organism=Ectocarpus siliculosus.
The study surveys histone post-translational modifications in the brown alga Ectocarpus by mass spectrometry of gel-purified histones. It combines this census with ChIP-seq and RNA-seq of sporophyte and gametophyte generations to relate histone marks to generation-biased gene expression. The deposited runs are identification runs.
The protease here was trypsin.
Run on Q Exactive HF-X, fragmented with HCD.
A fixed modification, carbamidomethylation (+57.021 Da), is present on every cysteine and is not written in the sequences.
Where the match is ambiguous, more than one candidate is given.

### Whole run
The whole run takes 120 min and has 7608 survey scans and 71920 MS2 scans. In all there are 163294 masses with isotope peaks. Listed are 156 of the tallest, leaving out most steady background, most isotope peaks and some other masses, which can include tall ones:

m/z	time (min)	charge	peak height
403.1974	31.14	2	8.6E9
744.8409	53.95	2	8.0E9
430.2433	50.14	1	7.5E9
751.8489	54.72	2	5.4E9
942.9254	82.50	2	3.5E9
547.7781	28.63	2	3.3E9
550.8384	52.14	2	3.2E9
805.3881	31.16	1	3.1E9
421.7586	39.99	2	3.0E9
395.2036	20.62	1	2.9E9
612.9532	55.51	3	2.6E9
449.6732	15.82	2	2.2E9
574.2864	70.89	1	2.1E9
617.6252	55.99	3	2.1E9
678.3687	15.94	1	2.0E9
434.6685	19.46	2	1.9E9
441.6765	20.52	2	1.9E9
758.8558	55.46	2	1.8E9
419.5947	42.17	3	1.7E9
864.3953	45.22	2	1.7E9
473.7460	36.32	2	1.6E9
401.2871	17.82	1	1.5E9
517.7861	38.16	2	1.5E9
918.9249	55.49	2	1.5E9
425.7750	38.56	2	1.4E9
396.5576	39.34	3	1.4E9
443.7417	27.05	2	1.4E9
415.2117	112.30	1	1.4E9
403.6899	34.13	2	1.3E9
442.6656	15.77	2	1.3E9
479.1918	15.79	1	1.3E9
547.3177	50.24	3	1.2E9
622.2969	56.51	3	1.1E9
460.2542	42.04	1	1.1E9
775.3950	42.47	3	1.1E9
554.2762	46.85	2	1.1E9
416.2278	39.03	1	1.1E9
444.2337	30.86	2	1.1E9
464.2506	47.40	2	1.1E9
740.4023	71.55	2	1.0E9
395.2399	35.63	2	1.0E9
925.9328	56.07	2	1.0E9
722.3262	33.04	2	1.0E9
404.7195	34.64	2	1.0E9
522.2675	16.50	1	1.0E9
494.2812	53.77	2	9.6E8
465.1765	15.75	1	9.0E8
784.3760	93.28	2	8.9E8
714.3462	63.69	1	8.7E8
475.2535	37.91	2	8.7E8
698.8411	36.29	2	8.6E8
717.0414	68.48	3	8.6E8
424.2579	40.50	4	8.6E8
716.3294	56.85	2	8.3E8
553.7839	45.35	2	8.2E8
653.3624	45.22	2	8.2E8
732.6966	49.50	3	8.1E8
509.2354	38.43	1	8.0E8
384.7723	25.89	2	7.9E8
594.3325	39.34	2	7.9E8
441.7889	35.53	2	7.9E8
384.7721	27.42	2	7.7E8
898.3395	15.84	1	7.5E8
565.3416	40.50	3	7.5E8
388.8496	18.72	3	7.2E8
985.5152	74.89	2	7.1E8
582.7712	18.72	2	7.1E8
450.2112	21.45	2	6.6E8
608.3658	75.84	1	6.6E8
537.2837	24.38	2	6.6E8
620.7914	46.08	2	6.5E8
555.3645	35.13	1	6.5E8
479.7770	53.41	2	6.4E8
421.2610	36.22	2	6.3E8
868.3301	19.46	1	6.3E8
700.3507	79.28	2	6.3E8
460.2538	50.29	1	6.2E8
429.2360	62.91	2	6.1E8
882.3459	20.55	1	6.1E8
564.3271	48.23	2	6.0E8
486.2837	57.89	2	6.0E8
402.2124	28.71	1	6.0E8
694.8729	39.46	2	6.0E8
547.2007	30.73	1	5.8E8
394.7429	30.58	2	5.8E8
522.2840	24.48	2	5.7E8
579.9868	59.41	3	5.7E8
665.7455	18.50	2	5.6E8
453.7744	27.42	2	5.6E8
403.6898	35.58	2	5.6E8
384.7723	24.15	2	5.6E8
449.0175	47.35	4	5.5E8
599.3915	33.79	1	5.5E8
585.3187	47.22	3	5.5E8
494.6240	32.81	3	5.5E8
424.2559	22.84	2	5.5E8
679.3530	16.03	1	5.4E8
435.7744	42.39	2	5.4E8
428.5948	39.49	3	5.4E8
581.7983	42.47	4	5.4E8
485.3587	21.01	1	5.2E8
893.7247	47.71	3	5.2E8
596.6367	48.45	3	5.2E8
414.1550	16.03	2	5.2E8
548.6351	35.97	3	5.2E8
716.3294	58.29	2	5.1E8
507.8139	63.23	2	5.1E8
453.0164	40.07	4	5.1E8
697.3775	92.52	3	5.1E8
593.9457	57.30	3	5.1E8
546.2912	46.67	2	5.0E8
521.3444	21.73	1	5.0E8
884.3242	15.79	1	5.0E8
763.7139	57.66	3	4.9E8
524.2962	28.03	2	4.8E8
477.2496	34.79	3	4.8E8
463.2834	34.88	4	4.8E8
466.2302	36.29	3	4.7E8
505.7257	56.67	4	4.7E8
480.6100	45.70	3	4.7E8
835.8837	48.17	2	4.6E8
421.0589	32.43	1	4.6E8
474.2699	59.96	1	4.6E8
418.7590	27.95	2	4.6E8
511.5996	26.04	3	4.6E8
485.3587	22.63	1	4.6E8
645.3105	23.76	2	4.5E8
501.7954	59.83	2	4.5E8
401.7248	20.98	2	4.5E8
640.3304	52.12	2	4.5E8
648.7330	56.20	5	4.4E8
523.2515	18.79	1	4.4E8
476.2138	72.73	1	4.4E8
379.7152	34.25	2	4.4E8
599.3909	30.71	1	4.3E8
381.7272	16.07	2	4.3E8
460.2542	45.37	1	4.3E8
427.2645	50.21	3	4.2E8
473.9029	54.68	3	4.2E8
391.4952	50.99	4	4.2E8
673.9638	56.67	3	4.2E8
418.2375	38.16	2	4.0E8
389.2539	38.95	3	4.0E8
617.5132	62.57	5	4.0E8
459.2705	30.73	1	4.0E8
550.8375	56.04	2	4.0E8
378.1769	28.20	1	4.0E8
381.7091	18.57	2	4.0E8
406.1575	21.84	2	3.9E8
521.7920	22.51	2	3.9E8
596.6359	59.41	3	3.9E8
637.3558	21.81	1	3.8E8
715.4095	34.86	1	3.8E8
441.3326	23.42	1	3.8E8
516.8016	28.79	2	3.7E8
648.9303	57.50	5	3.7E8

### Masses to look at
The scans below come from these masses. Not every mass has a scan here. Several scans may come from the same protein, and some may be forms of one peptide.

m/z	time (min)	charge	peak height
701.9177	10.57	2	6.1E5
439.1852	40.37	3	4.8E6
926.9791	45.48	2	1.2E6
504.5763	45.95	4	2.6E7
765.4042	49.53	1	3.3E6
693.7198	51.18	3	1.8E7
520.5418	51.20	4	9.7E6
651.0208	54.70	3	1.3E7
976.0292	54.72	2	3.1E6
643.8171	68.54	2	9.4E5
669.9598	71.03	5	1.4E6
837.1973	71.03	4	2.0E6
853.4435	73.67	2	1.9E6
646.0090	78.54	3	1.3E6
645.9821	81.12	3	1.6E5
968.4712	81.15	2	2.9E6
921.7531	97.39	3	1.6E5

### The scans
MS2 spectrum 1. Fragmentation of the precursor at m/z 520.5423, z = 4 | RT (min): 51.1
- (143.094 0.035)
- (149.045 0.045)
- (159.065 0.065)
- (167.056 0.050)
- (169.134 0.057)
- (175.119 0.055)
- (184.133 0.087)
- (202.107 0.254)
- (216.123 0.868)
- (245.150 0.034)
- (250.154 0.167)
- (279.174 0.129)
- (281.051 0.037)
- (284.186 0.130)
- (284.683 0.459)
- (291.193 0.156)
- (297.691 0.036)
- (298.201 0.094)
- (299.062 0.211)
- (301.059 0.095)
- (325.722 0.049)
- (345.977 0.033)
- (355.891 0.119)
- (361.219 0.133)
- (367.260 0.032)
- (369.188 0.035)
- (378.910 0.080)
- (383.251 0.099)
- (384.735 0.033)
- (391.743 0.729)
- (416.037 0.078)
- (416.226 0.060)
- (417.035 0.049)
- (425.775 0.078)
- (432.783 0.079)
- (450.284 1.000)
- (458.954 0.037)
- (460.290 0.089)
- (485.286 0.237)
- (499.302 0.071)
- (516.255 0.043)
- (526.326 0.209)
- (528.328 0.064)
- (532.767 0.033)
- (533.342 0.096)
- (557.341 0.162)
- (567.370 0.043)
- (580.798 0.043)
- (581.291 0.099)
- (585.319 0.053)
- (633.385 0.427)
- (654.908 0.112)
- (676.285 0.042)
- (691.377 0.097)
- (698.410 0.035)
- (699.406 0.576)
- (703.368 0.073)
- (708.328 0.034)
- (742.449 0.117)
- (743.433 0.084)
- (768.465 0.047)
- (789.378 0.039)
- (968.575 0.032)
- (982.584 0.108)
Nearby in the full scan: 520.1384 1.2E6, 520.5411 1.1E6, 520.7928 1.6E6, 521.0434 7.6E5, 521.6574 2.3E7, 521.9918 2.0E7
Assigned peaks:
y1: 175.119
y5++: 279.174
y3: 361.219
y4: 460.290
y5: 557.341
b13-H2O++: 703.368
Sequence: K[Methyl]LEDVIPSTHTTSVPVVSR
Estimated confidence: speculative
Alternatives: none found

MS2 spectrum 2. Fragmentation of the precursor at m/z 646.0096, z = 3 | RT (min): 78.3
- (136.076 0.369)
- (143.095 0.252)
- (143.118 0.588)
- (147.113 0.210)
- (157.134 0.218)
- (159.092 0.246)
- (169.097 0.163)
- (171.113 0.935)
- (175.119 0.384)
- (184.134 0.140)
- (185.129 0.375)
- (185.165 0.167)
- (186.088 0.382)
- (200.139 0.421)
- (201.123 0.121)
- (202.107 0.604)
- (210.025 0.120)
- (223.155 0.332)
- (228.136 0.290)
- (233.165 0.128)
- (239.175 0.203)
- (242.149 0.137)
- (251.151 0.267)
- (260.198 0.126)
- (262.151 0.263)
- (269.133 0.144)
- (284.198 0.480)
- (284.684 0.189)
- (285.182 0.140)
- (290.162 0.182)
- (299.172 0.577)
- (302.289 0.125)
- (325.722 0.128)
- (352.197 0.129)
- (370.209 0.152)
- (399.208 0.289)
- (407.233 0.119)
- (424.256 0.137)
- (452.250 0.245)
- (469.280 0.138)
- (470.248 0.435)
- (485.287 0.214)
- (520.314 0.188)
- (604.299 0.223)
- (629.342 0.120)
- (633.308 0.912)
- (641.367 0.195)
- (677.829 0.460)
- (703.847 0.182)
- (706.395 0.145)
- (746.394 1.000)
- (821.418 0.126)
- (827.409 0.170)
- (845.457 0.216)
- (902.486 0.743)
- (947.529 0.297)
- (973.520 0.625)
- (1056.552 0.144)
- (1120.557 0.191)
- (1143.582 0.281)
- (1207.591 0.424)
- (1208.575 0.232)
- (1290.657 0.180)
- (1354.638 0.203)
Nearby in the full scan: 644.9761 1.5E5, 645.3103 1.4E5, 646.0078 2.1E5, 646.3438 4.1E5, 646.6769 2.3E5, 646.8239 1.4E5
Assigned peaks:
imm. Y: 136.076
a2: 143.118
internal AL-CO: 157.134
b2: 171.113
y1: 175.119
internal AL: 185.129
internal AN: 186.088
internal NI-CO: 200.139
internal NI: 228.136
y2: 262.151
b3: 284.198
internal LAN: 299.172
internal ALAN: 370.209
y3: 399.208
b5-NH3: 452.250
b5: 469.280
y4: 470.248
y11++: 604.299
y5: 633.308
y12++: 677.829
y6: 746.394
y7: 845.457
y8: 902.486
y9: 973.520
y10-CH4SO: 1056.552
y10: 1120.557
y11: 1207.591
y12-CH4SO: 1290.657
Sequence: VALANIFSM[Oxidation]AGVLYAHSR
Estimated confidence: firm
Alternatives: none found
Looks chimeric with: HITPLGGFPHYGEINEDWLM[Oxidation]LK [z=4] - y1 147.113, b2 251.151, y2 260.198, b3 352.197, y3 407.233, y4 520.314, y5 706.395, y6 821.418

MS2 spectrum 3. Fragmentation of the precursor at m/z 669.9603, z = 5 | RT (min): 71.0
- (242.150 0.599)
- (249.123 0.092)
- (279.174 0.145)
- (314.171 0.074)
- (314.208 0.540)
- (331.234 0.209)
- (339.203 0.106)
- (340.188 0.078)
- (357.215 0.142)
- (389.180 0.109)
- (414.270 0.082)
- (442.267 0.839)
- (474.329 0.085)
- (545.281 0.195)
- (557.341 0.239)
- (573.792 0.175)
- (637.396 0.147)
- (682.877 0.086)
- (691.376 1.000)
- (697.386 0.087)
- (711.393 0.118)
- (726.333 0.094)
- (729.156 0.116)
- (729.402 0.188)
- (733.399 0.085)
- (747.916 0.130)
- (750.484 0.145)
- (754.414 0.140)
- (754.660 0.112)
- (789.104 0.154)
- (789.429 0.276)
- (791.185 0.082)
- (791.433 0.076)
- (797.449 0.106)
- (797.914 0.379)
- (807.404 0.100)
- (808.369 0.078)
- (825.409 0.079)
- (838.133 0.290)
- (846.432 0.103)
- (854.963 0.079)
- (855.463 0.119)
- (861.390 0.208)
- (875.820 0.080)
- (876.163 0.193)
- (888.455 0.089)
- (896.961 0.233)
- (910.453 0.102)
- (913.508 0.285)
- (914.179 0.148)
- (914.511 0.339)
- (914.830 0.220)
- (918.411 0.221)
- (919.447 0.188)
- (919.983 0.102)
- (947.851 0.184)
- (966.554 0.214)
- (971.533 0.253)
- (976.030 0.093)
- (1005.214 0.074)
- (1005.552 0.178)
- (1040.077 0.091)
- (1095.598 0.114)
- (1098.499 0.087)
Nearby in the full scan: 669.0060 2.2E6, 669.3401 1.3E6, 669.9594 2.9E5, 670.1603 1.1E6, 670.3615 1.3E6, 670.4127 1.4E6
Assigned peaks:
y13++: 691.376
y14++: 747.916
y22+++: 789.104
y15++: 797.449
y23+++: 838.133
y16++: 854.963
y16++ M+1: 855.463
y24+++: 875.820
y24+++ M+1: 876.163
y25+++: 914.179
y25+++ M+1: 914.511
y26+++: 947.851
y27+++: 971.533
y18++: 976.030
y28+++: 1005.214
y28+++ M+1: 1005.552
y19++: 1040.077
y20-NH3++: 1095.598
Sequence: ANFTATDIFTGKKLEDVIPSTHTTSVPVVSR[Methyl]
Estimated confidence: good
Alternatives: none found

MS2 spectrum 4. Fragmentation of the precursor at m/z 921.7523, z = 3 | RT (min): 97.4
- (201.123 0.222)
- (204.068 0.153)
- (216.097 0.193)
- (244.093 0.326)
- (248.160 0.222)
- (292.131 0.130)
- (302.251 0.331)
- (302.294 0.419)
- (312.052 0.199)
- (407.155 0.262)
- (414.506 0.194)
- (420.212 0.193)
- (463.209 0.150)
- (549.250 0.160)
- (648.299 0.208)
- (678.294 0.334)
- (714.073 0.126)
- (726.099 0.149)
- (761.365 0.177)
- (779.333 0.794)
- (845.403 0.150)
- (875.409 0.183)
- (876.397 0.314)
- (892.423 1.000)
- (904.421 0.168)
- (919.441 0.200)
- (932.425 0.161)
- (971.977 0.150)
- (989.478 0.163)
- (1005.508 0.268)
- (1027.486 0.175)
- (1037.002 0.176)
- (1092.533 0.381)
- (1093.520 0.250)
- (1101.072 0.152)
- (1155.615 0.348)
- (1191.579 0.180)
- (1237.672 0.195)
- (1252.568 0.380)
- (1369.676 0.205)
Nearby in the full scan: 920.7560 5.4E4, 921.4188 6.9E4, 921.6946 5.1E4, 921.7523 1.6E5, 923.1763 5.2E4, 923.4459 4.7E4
Assigned peaks:
internal IS: 201.123
a2: 216.097
b2: 244.093
y2: 248.160
b3: 407.155
y4: 420.212
y5: 549.250
b5: 648.299
y6: 678.294
y7: 779.333
b7: 876.397
y8: 892.423
y9: 1005.508
y10: 1092.533
y11: 1252.568
Sequence: NEYQLLDISDDGFCSLLTEEGDTK as its M+1 isotope
Estimated confidence: firm
Alternatives: none found

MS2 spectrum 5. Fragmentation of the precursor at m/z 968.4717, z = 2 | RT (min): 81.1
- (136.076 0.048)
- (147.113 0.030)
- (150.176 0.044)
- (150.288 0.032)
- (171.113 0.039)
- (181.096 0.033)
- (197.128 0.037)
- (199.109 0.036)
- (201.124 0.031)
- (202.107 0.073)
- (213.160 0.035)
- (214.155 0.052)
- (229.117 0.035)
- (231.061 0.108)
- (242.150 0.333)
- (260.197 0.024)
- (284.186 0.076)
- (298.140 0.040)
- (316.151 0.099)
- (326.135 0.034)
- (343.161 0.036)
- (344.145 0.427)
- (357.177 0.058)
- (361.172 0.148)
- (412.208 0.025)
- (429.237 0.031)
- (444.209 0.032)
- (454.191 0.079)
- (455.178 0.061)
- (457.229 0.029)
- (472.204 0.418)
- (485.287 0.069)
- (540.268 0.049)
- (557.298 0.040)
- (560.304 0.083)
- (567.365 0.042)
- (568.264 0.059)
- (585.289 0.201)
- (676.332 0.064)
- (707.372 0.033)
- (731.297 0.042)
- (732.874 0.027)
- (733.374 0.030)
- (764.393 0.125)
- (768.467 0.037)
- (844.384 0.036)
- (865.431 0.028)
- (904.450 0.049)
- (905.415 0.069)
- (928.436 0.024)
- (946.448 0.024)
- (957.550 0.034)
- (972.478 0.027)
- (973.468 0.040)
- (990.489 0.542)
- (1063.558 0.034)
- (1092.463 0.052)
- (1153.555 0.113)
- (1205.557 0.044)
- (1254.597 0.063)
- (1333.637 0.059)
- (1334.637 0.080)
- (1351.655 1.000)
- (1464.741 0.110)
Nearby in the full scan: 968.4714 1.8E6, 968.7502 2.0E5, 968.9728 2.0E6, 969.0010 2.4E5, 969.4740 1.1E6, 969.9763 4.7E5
Assigned peaks:
imm. Y: 136.076
y1: 147.113
internal PT-CO: 171.113
internal PT-H2O: 181.096
internal PT: 199.109
internal DL-CO: 201.124
internal LQ-CO: 214.155
internal DL: 229.117
b2: 231.061
internal LQ: 242.150
y2: 260.197
a3: 316.151
b3-H2O: 326.135
b3: 344.145
internal DLQ: 357.177
a4: 444.209
b4-H2O: 454.191
b4-NH3: 455.178
b4: 472.204
y5: 560.304
b5-NH3: 568.264
b5: 585.289
y12++: 676.332
y6: 707.372
y13++: 732.874
y13++ M+1: 733.374
y7: 764.393
b8-H2O: 928.436
b8: 946.448
y9-H2O: 972.478
y9-NH3: 973.468
y9: 990.489
y10: 1153.555
y11: 1254.597
y12-H2O: 1333.637
y12-NH3: 1334.637
y12: 1351.655
y13: 1464.741
Sequence: DDLQLPTYPEGFGNEIK
Estimated confidence: firm
Alternatives: none found

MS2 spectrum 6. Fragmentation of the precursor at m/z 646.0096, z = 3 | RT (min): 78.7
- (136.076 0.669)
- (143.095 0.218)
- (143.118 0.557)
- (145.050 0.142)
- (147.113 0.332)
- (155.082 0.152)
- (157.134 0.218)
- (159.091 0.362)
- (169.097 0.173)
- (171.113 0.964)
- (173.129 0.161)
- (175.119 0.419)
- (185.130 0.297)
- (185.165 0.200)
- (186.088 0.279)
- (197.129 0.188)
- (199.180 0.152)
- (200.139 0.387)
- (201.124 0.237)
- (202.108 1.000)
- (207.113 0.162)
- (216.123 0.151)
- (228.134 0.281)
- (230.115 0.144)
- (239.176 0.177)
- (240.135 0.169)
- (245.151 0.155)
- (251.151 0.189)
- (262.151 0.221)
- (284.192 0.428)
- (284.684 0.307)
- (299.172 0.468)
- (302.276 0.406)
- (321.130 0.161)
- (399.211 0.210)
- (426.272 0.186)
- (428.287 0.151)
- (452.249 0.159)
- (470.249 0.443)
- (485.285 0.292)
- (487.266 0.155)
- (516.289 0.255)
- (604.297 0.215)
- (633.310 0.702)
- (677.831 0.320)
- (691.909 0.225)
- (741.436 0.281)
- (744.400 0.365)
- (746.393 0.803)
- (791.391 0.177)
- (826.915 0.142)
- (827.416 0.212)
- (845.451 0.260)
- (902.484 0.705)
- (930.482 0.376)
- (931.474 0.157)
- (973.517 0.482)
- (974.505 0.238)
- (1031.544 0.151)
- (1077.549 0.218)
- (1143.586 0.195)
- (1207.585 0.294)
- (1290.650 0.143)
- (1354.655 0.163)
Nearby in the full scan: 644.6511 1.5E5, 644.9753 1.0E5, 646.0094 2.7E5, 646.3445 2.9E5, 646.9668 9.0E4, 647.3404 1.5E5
The same precursor as scan 2 and at about the same time. The peaks in common include scan 2's y5, y6, y7, y8, y9, y11, y11++ and y12++.
Assigned peaks:
imm. Y: 136.076
a2: 143.118
internal AL-CO: 157.134
b2: 171.113
y1: 175.119
internal AL: 185.130
internal AN: 186.088
internal NI-CO: 200.139
internal NI: 228.134
y2: 262.151
b3: 284.192
internal LAN: 299.172
y3: 399.211
b5-NH3: 452.249
y4: 470.249
y9++: 487.266
y11++: 604.297
y5: 633.310
y12++: 677.831
y6: 746.393
y14++: 791.391
y15++: 826.915
y15++ M+1: 827.416
y7: 845.451
y8: 902.484
y9: 973.517
y11-CH4SO: 1143.586
y11: 1207.585
y12-CH4SO: 1290.650
y12: 1354.655
Sequence: VALANIFSM[Oxidation]AGVLYAHSR
Estimated confidence: firm
Alternatives: none found

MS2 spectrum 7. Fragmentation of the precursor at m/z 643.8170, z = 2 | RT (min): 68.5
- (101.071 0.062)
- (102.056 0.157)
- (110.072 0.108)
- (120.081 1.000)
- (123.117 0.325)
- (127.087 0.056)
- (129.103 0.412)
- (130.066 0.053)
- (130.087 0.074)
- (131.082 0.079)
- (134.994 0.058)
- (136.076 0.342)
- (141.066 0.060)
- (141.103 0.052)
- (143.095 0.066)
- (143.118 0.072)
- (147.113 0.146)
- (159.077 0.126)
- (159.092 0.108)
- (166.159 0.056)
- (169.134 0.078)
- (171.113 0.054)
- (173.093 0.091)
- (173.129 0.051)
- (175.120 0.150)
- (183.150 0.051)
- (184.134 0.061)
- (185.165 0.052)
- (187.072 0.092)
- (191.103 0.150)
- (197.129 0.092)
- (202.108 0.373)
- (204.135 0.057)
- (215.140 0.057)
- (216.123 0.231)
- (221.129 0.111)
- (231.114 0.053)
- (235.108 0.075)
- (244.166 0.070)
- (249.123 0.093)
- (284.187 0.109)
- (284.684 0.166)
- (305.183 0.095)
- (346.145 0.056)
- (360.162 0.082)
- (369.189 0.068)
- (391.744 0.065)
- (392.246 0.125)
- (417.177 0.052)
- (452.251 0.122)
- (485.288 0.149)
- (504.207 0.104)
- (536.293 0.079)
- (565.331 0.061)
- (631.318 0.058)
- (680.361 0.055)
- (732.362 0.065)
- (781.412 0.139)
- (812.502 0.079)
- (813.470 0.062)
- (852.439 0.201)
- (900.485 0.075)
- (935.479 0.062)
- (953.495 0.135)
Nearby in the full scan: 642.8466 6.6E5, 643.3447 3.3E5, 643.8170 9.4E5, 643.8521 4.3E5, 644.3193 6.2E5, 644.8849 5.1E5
Assigned peaks:
imm. F: 120.081
y1-H2O: 129.103
y1-NH3: 130.087
y1: 147.113
a2: 159.077
b2: 187.072
y2: 204.135
y3: 305.183
b4-H2O: 417.177
y4: 452.251
y5: 565.331
y6: 680.361
y7: 781.412
y8: 852.439
y9-H2O: 935.479
y9: 953.495
Sequence: AN[Deamidated]FTATDIFTGK
Estimated confidence: firm
Alternatives: none found

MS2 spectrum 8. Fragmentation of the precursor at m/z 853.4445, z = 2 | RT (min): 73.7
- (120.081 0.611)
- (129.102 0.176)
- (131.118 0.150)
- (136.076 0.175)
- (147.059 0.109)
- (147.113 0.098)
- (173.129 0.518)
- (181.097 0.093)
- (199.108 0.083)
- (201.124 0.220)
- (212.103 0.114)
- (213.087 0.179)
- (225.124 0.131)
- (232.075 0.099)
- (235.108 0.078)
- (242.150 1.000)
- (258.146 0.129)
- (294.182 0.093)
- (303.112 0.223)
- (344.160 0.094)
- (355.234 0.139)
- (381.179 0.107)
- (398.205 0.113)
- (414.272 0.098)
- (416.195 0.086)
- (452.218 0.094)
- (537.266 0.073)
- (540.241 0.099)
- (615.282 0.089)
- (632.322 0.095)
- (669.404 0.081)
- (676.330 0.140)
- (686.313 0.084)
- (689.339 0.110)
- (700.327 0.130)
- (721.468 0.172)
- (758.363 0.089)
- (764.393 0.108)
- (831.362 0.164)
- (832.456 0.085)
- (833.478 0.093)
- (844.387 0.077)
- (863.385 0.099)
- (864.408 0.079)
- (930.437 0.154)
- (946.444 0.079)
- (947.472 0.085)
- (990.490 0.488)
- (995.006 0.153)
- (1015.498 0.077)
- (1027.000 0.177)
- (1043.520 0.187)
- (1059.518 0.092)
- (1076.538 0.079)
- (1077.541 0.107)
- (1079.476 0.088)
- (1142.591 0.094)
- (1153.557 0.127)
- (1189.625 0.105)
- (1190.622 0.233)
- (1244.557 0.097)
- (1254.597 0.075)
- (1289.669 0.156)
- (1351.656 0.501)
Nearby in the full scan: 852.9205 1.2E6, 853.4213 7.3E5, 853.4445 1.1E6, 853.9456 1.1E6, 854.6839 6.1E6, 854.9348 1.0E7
Relative to scan 5, the neutral mass is about 230.05 Da lighter. Recurring here: scan 5's y1, y7, y9, y10, y11, y12 and y12++. Shifted by that mass: that scan's b4 to 242.150 (b2 here), b5 to 355.234 (b3 here).
Assigned peaks:
imm. F: 120.081
y1-H2O: 129.102
imm. Y: 136.076
y1: 147.113
b2-NH3: 225.124
b2: 242.150
b3: 355.234
y12++: 676.330
y7: 764.393
y9: 990.490
y10: 1153.557
y11: 1254.597
y12: 1351.656
Sequence: LQLPTYPEGFGNEIK
Estimated confidence: firm
Alternatives: none found

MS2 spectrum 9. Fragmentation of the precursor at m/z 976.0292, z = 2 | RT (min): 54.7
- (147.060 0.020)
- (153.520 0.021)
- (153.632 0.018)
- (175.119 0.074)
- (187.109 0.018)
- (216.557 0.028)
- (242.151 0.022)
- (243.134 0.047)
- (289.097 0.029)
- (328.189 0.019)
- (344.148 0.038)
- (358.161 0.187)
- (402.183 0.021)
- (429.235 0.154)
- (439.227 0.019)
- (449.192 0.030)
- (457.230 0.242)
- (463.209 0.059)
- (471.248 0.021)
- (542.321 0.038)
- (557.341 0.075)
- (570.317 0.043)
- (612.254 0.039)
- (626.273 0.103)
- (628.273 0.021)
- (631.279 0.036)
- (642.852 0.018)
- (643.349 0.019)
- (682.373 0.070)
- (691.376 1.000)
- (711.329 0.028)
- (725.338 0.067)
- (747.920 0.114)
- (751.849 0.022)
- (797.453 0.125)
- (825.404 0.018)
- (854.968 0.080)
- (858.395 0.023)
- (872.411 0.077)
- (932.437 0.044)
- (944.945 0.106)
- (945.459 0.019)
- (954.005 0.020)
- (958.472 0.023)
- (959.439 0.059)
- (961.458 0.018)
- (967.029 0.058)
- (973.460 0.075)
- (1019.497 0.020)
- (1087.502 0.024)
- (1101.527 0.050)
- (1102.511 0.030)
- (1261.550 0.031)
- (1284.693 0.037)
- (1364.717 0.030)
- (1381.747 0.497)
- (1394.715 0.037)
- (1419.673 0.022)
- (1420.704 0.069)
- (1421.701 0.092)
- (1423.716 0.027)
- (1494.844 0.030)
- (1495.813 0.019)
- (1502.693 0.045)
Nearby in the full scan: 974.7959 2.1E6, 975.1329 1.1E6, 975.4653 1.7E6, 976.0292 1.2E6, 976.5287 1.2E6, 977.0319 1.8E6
Against scan 3, the neutral mass is about 1394.72 Da lighter. The peaks in common include scan 3's y13++, y14++, y15++ and y16++.
Assigned peaks:
internal SV: 187.109
b2: 243.134
internal DVI: 328.189
internal EDV: 344.148
b3: 358.161
a4: 429.235
b4: 457.230
a5: 542.321
b5: 570.317
y12++: 642.852
y12++ M+1: 643.349
y13-H2O++: 682.373
y13++: 691.376
y14++: 747.920
y15++: 797.453
y16++: 854.968
p-H2O++: 967.029
y12: 1284.693
y13-NH3: 1364.717
y13: 1381.747
y14: 1494.844
Sequence: LEDVIPSTHTTSVPVVSR[Methyl]
Estimated confidence: good
Alternatives: none found

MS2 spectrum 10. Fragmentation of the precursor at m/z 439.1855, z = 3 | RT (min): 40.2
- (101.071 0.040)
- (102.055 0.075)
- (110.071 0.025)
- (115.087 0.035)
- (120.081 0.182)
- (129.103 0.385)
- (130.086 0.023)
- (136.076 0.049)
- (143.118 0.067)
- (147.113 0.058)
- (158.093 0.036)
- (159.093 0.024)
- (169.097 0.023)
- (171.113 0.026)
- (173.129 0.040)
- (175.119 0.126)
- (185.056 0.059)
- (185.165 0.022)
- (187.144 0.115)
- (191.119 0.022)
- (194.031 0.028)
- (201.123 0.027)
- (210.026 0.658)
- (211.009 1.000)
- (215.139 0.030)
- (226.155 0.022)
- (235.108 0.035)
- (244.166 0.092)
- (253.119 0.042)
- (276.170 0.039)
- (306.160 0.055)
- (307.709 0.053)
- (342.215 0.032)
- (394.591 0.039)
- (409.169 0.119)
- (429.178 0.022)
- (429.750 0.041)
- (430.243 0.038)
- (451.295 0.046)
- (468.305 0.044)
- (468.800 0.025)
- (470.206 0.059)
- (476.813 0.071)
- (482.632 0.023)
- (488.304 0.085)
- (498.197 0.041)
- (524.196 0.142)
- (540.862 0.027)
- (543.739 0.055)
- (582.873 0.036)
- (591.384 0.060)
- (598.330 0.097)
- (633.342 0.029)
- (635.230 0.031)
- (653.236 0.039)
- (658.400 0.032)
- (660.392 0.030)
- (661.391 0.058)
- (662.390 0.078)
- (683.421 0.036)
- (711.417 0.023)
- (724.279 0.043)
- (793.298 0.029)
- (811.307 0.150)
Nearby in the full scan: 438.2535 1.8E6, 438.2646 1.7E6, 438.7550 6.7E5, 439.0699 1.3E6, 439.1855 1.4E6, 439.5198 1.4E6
Assigned peaks: no ion series assigned
Sequence: unknown

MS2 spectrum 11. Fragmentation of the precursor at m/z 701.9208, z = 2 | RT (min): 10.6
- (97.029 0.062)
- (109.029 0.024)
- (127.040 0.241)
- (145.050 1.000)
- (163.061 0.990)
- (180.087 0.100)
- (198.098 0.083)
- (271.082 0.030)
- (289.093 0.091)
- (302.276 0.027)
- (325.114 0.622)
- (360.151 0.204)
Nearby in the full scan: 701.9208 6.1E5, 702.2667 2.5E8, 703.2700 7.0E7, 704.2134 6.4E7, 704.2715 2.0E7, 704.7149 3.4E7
Assigned peaks: no ion series assigned
Sequence: none found

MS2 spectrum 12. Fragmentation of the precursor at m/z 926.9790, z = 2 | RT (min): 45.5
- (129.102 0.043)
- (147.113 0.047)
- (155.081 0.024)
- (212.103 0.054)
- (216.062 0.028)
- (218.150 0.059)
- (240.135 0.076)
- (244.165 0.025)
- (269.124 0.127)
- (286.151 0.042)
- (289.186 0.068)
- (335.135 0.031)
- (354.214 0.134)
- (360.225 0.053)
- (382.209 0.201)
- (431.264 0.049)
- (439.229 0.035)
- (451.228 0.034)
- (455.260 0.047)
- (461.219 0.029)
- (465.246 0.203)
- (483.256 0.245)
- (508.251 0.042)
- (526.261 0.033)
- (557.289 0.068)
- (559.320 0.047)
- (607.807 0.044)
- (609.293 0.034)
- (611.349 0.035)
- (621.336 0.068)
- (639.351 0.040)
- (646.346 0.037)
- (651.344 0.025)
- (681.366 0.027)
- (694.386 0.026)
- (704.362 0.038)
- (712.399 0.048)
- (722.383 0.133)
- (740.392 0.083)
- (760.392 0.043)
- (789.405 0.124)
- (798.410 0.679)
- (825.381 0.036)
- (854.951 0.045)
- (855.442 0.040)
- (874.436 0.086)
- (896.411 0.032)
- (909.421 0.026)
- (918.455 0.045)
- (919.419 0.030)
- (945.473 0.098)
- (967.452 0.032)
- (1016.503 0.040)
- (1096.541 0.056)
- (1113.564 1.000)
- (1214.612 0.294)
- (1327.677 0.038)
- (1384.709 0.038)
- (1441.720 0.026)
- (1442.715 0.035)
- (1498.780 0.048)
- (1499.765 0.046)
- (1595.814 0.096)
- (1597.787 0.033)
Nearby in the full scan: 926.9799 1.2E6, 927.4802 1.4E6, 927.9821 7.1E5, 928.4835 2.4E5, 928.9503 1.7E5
Assigned peaks: no ion series assigned
Sequence: none found

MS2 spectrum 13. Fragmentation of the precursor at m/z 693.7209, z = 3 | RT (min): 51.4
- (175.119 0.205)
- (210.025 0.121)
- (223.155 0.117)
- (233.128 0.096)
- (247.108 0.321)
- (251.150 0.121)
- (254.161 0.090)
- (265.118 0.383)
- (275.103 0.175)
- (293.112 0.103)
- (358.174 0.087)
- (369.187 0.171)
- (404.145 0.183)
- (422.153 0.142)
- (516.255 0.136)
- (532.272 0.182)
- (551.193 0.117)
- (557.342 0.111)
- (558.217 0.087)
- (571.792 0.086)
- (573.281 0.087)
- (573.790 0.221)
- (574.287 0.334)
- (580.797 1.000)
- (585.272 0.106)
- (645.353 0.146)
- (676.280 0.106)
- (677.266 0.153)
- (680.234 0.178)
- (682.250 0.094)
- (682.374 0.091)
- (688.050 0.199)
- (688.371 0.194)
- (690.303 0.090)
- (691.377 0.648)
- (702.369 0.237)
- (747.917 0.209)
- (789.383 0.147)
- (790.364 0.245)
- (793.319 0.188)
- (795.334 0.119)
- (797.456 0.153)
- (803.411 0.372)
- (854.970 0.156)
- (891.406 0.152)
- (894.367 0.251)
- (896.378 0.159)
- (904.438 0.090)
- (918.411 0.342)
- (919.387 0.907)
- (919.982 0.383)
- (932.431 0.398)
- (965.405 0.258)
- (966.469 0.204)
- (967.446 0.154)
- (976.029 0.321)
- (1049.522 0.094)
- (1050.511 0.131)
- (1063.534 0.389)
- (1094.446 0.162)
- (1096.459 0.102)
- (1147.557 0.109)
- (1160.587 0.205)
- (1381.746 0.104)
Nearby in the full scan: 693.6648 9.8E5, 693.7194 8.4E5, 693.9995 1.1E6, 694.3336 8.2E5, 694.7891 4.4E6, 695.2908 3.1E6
Assigned peaks:
y13-H2O++: 682.374
p-NH3+++: 688.050
y13++: 691.377
y14++: 747.917
y15++: 797.456
y16++: 854.970
y18++: 976.029
y13: 1381.746
Sequence: KLEDVIPSTHTTSVPVVSR[Methyl]
Estimated confidence: speculative
Alternatives: none found

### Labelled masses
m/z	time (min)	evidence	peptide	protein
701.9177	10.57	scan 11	not assigned	-
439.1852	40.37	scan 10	not assigned	-
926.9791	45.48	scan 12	not assigned	-
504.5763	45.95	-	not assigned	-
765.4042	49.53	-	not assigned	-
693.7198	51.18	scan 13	KLEDVIPSTHTTSVPVVSR[Methyl] (only a guess)	Translation initiation factor 5A C-terminal domain-containing protein (D8LBS0), if the peptide is right
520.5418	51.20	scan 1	K[Methyl]LEDVIPSTHTTSVPVVSR (only a guess)	Translation initiation factor 5A C-terminal domain-containing protein (D8LBS0), if the peptide is right
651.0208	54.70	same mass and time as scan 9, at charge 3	LEDVIPSTHTTSVPVVSR[Methyl]	Translation initiation factor 5A C-terminal domain-containing protein (D8LBS0)
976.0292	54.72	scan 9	LEDVIPSTHTTSVPVVSR[Methyl]	Translation initiation factor 5A C-terminal domain-containing protein (D8LBS0)
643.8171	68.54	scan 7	AN[Deamidated]FTATDIFTGK	Translation initiation factor 5A C-terminal domain-containing protein (D8LBS0)
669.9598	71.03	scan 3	ANFTATDIFTGKKLEDVIPSTHTTSVPVVSR[Methyl]	Translation initiation factor 5A C-terminal domain-containing protein (D8LBS0)
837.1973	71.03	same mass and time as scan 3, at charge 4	ANFTATDIFTGKKLEDVIPSTHTTSVPVVSR[Methyl]	Translation initiation factor 5A C-terminal domain-containing protein (D8LBS0)
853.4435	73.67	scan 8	LQLPTYPEGFGNEIK	Translation initiation factor 5A C-terminal domain-containing protein (D8LBS0)
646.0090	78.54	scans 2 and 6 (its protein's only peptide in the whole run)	VALANIFSM[Oxidation]AGVLYAHSR	Uncharacterized protein (D7FXE8) (rests on one peptide)
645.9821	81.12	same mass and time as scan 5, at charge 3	DDLQLPTYPEGFGNEIK	Translation initiation factor 5A C-terminal domain-containing protein (D8LBS0)
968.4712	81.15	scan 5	DDLQLPTYPEGFGNEIK	Translation initiation factor 5A C-terminal domain-containing protein (D8LBS0)
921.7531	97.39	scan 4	NEYQLLDISDDGFCSLLTEEGDTK as its M+1 isotope	Translation initiation factor 5A C-terminal domain-containing protein (D8LBS0)

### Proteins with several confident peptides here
- Scans 3, 4, 5, 7, 8 and 9: 6 peptides of Translation initiation factor 5A C-terminal domain-containing protein (Esi_0000_0612, D8LBS0). These scans cover residues 99-170 of its 200 residues. Scans 1 and 13 may belong here too.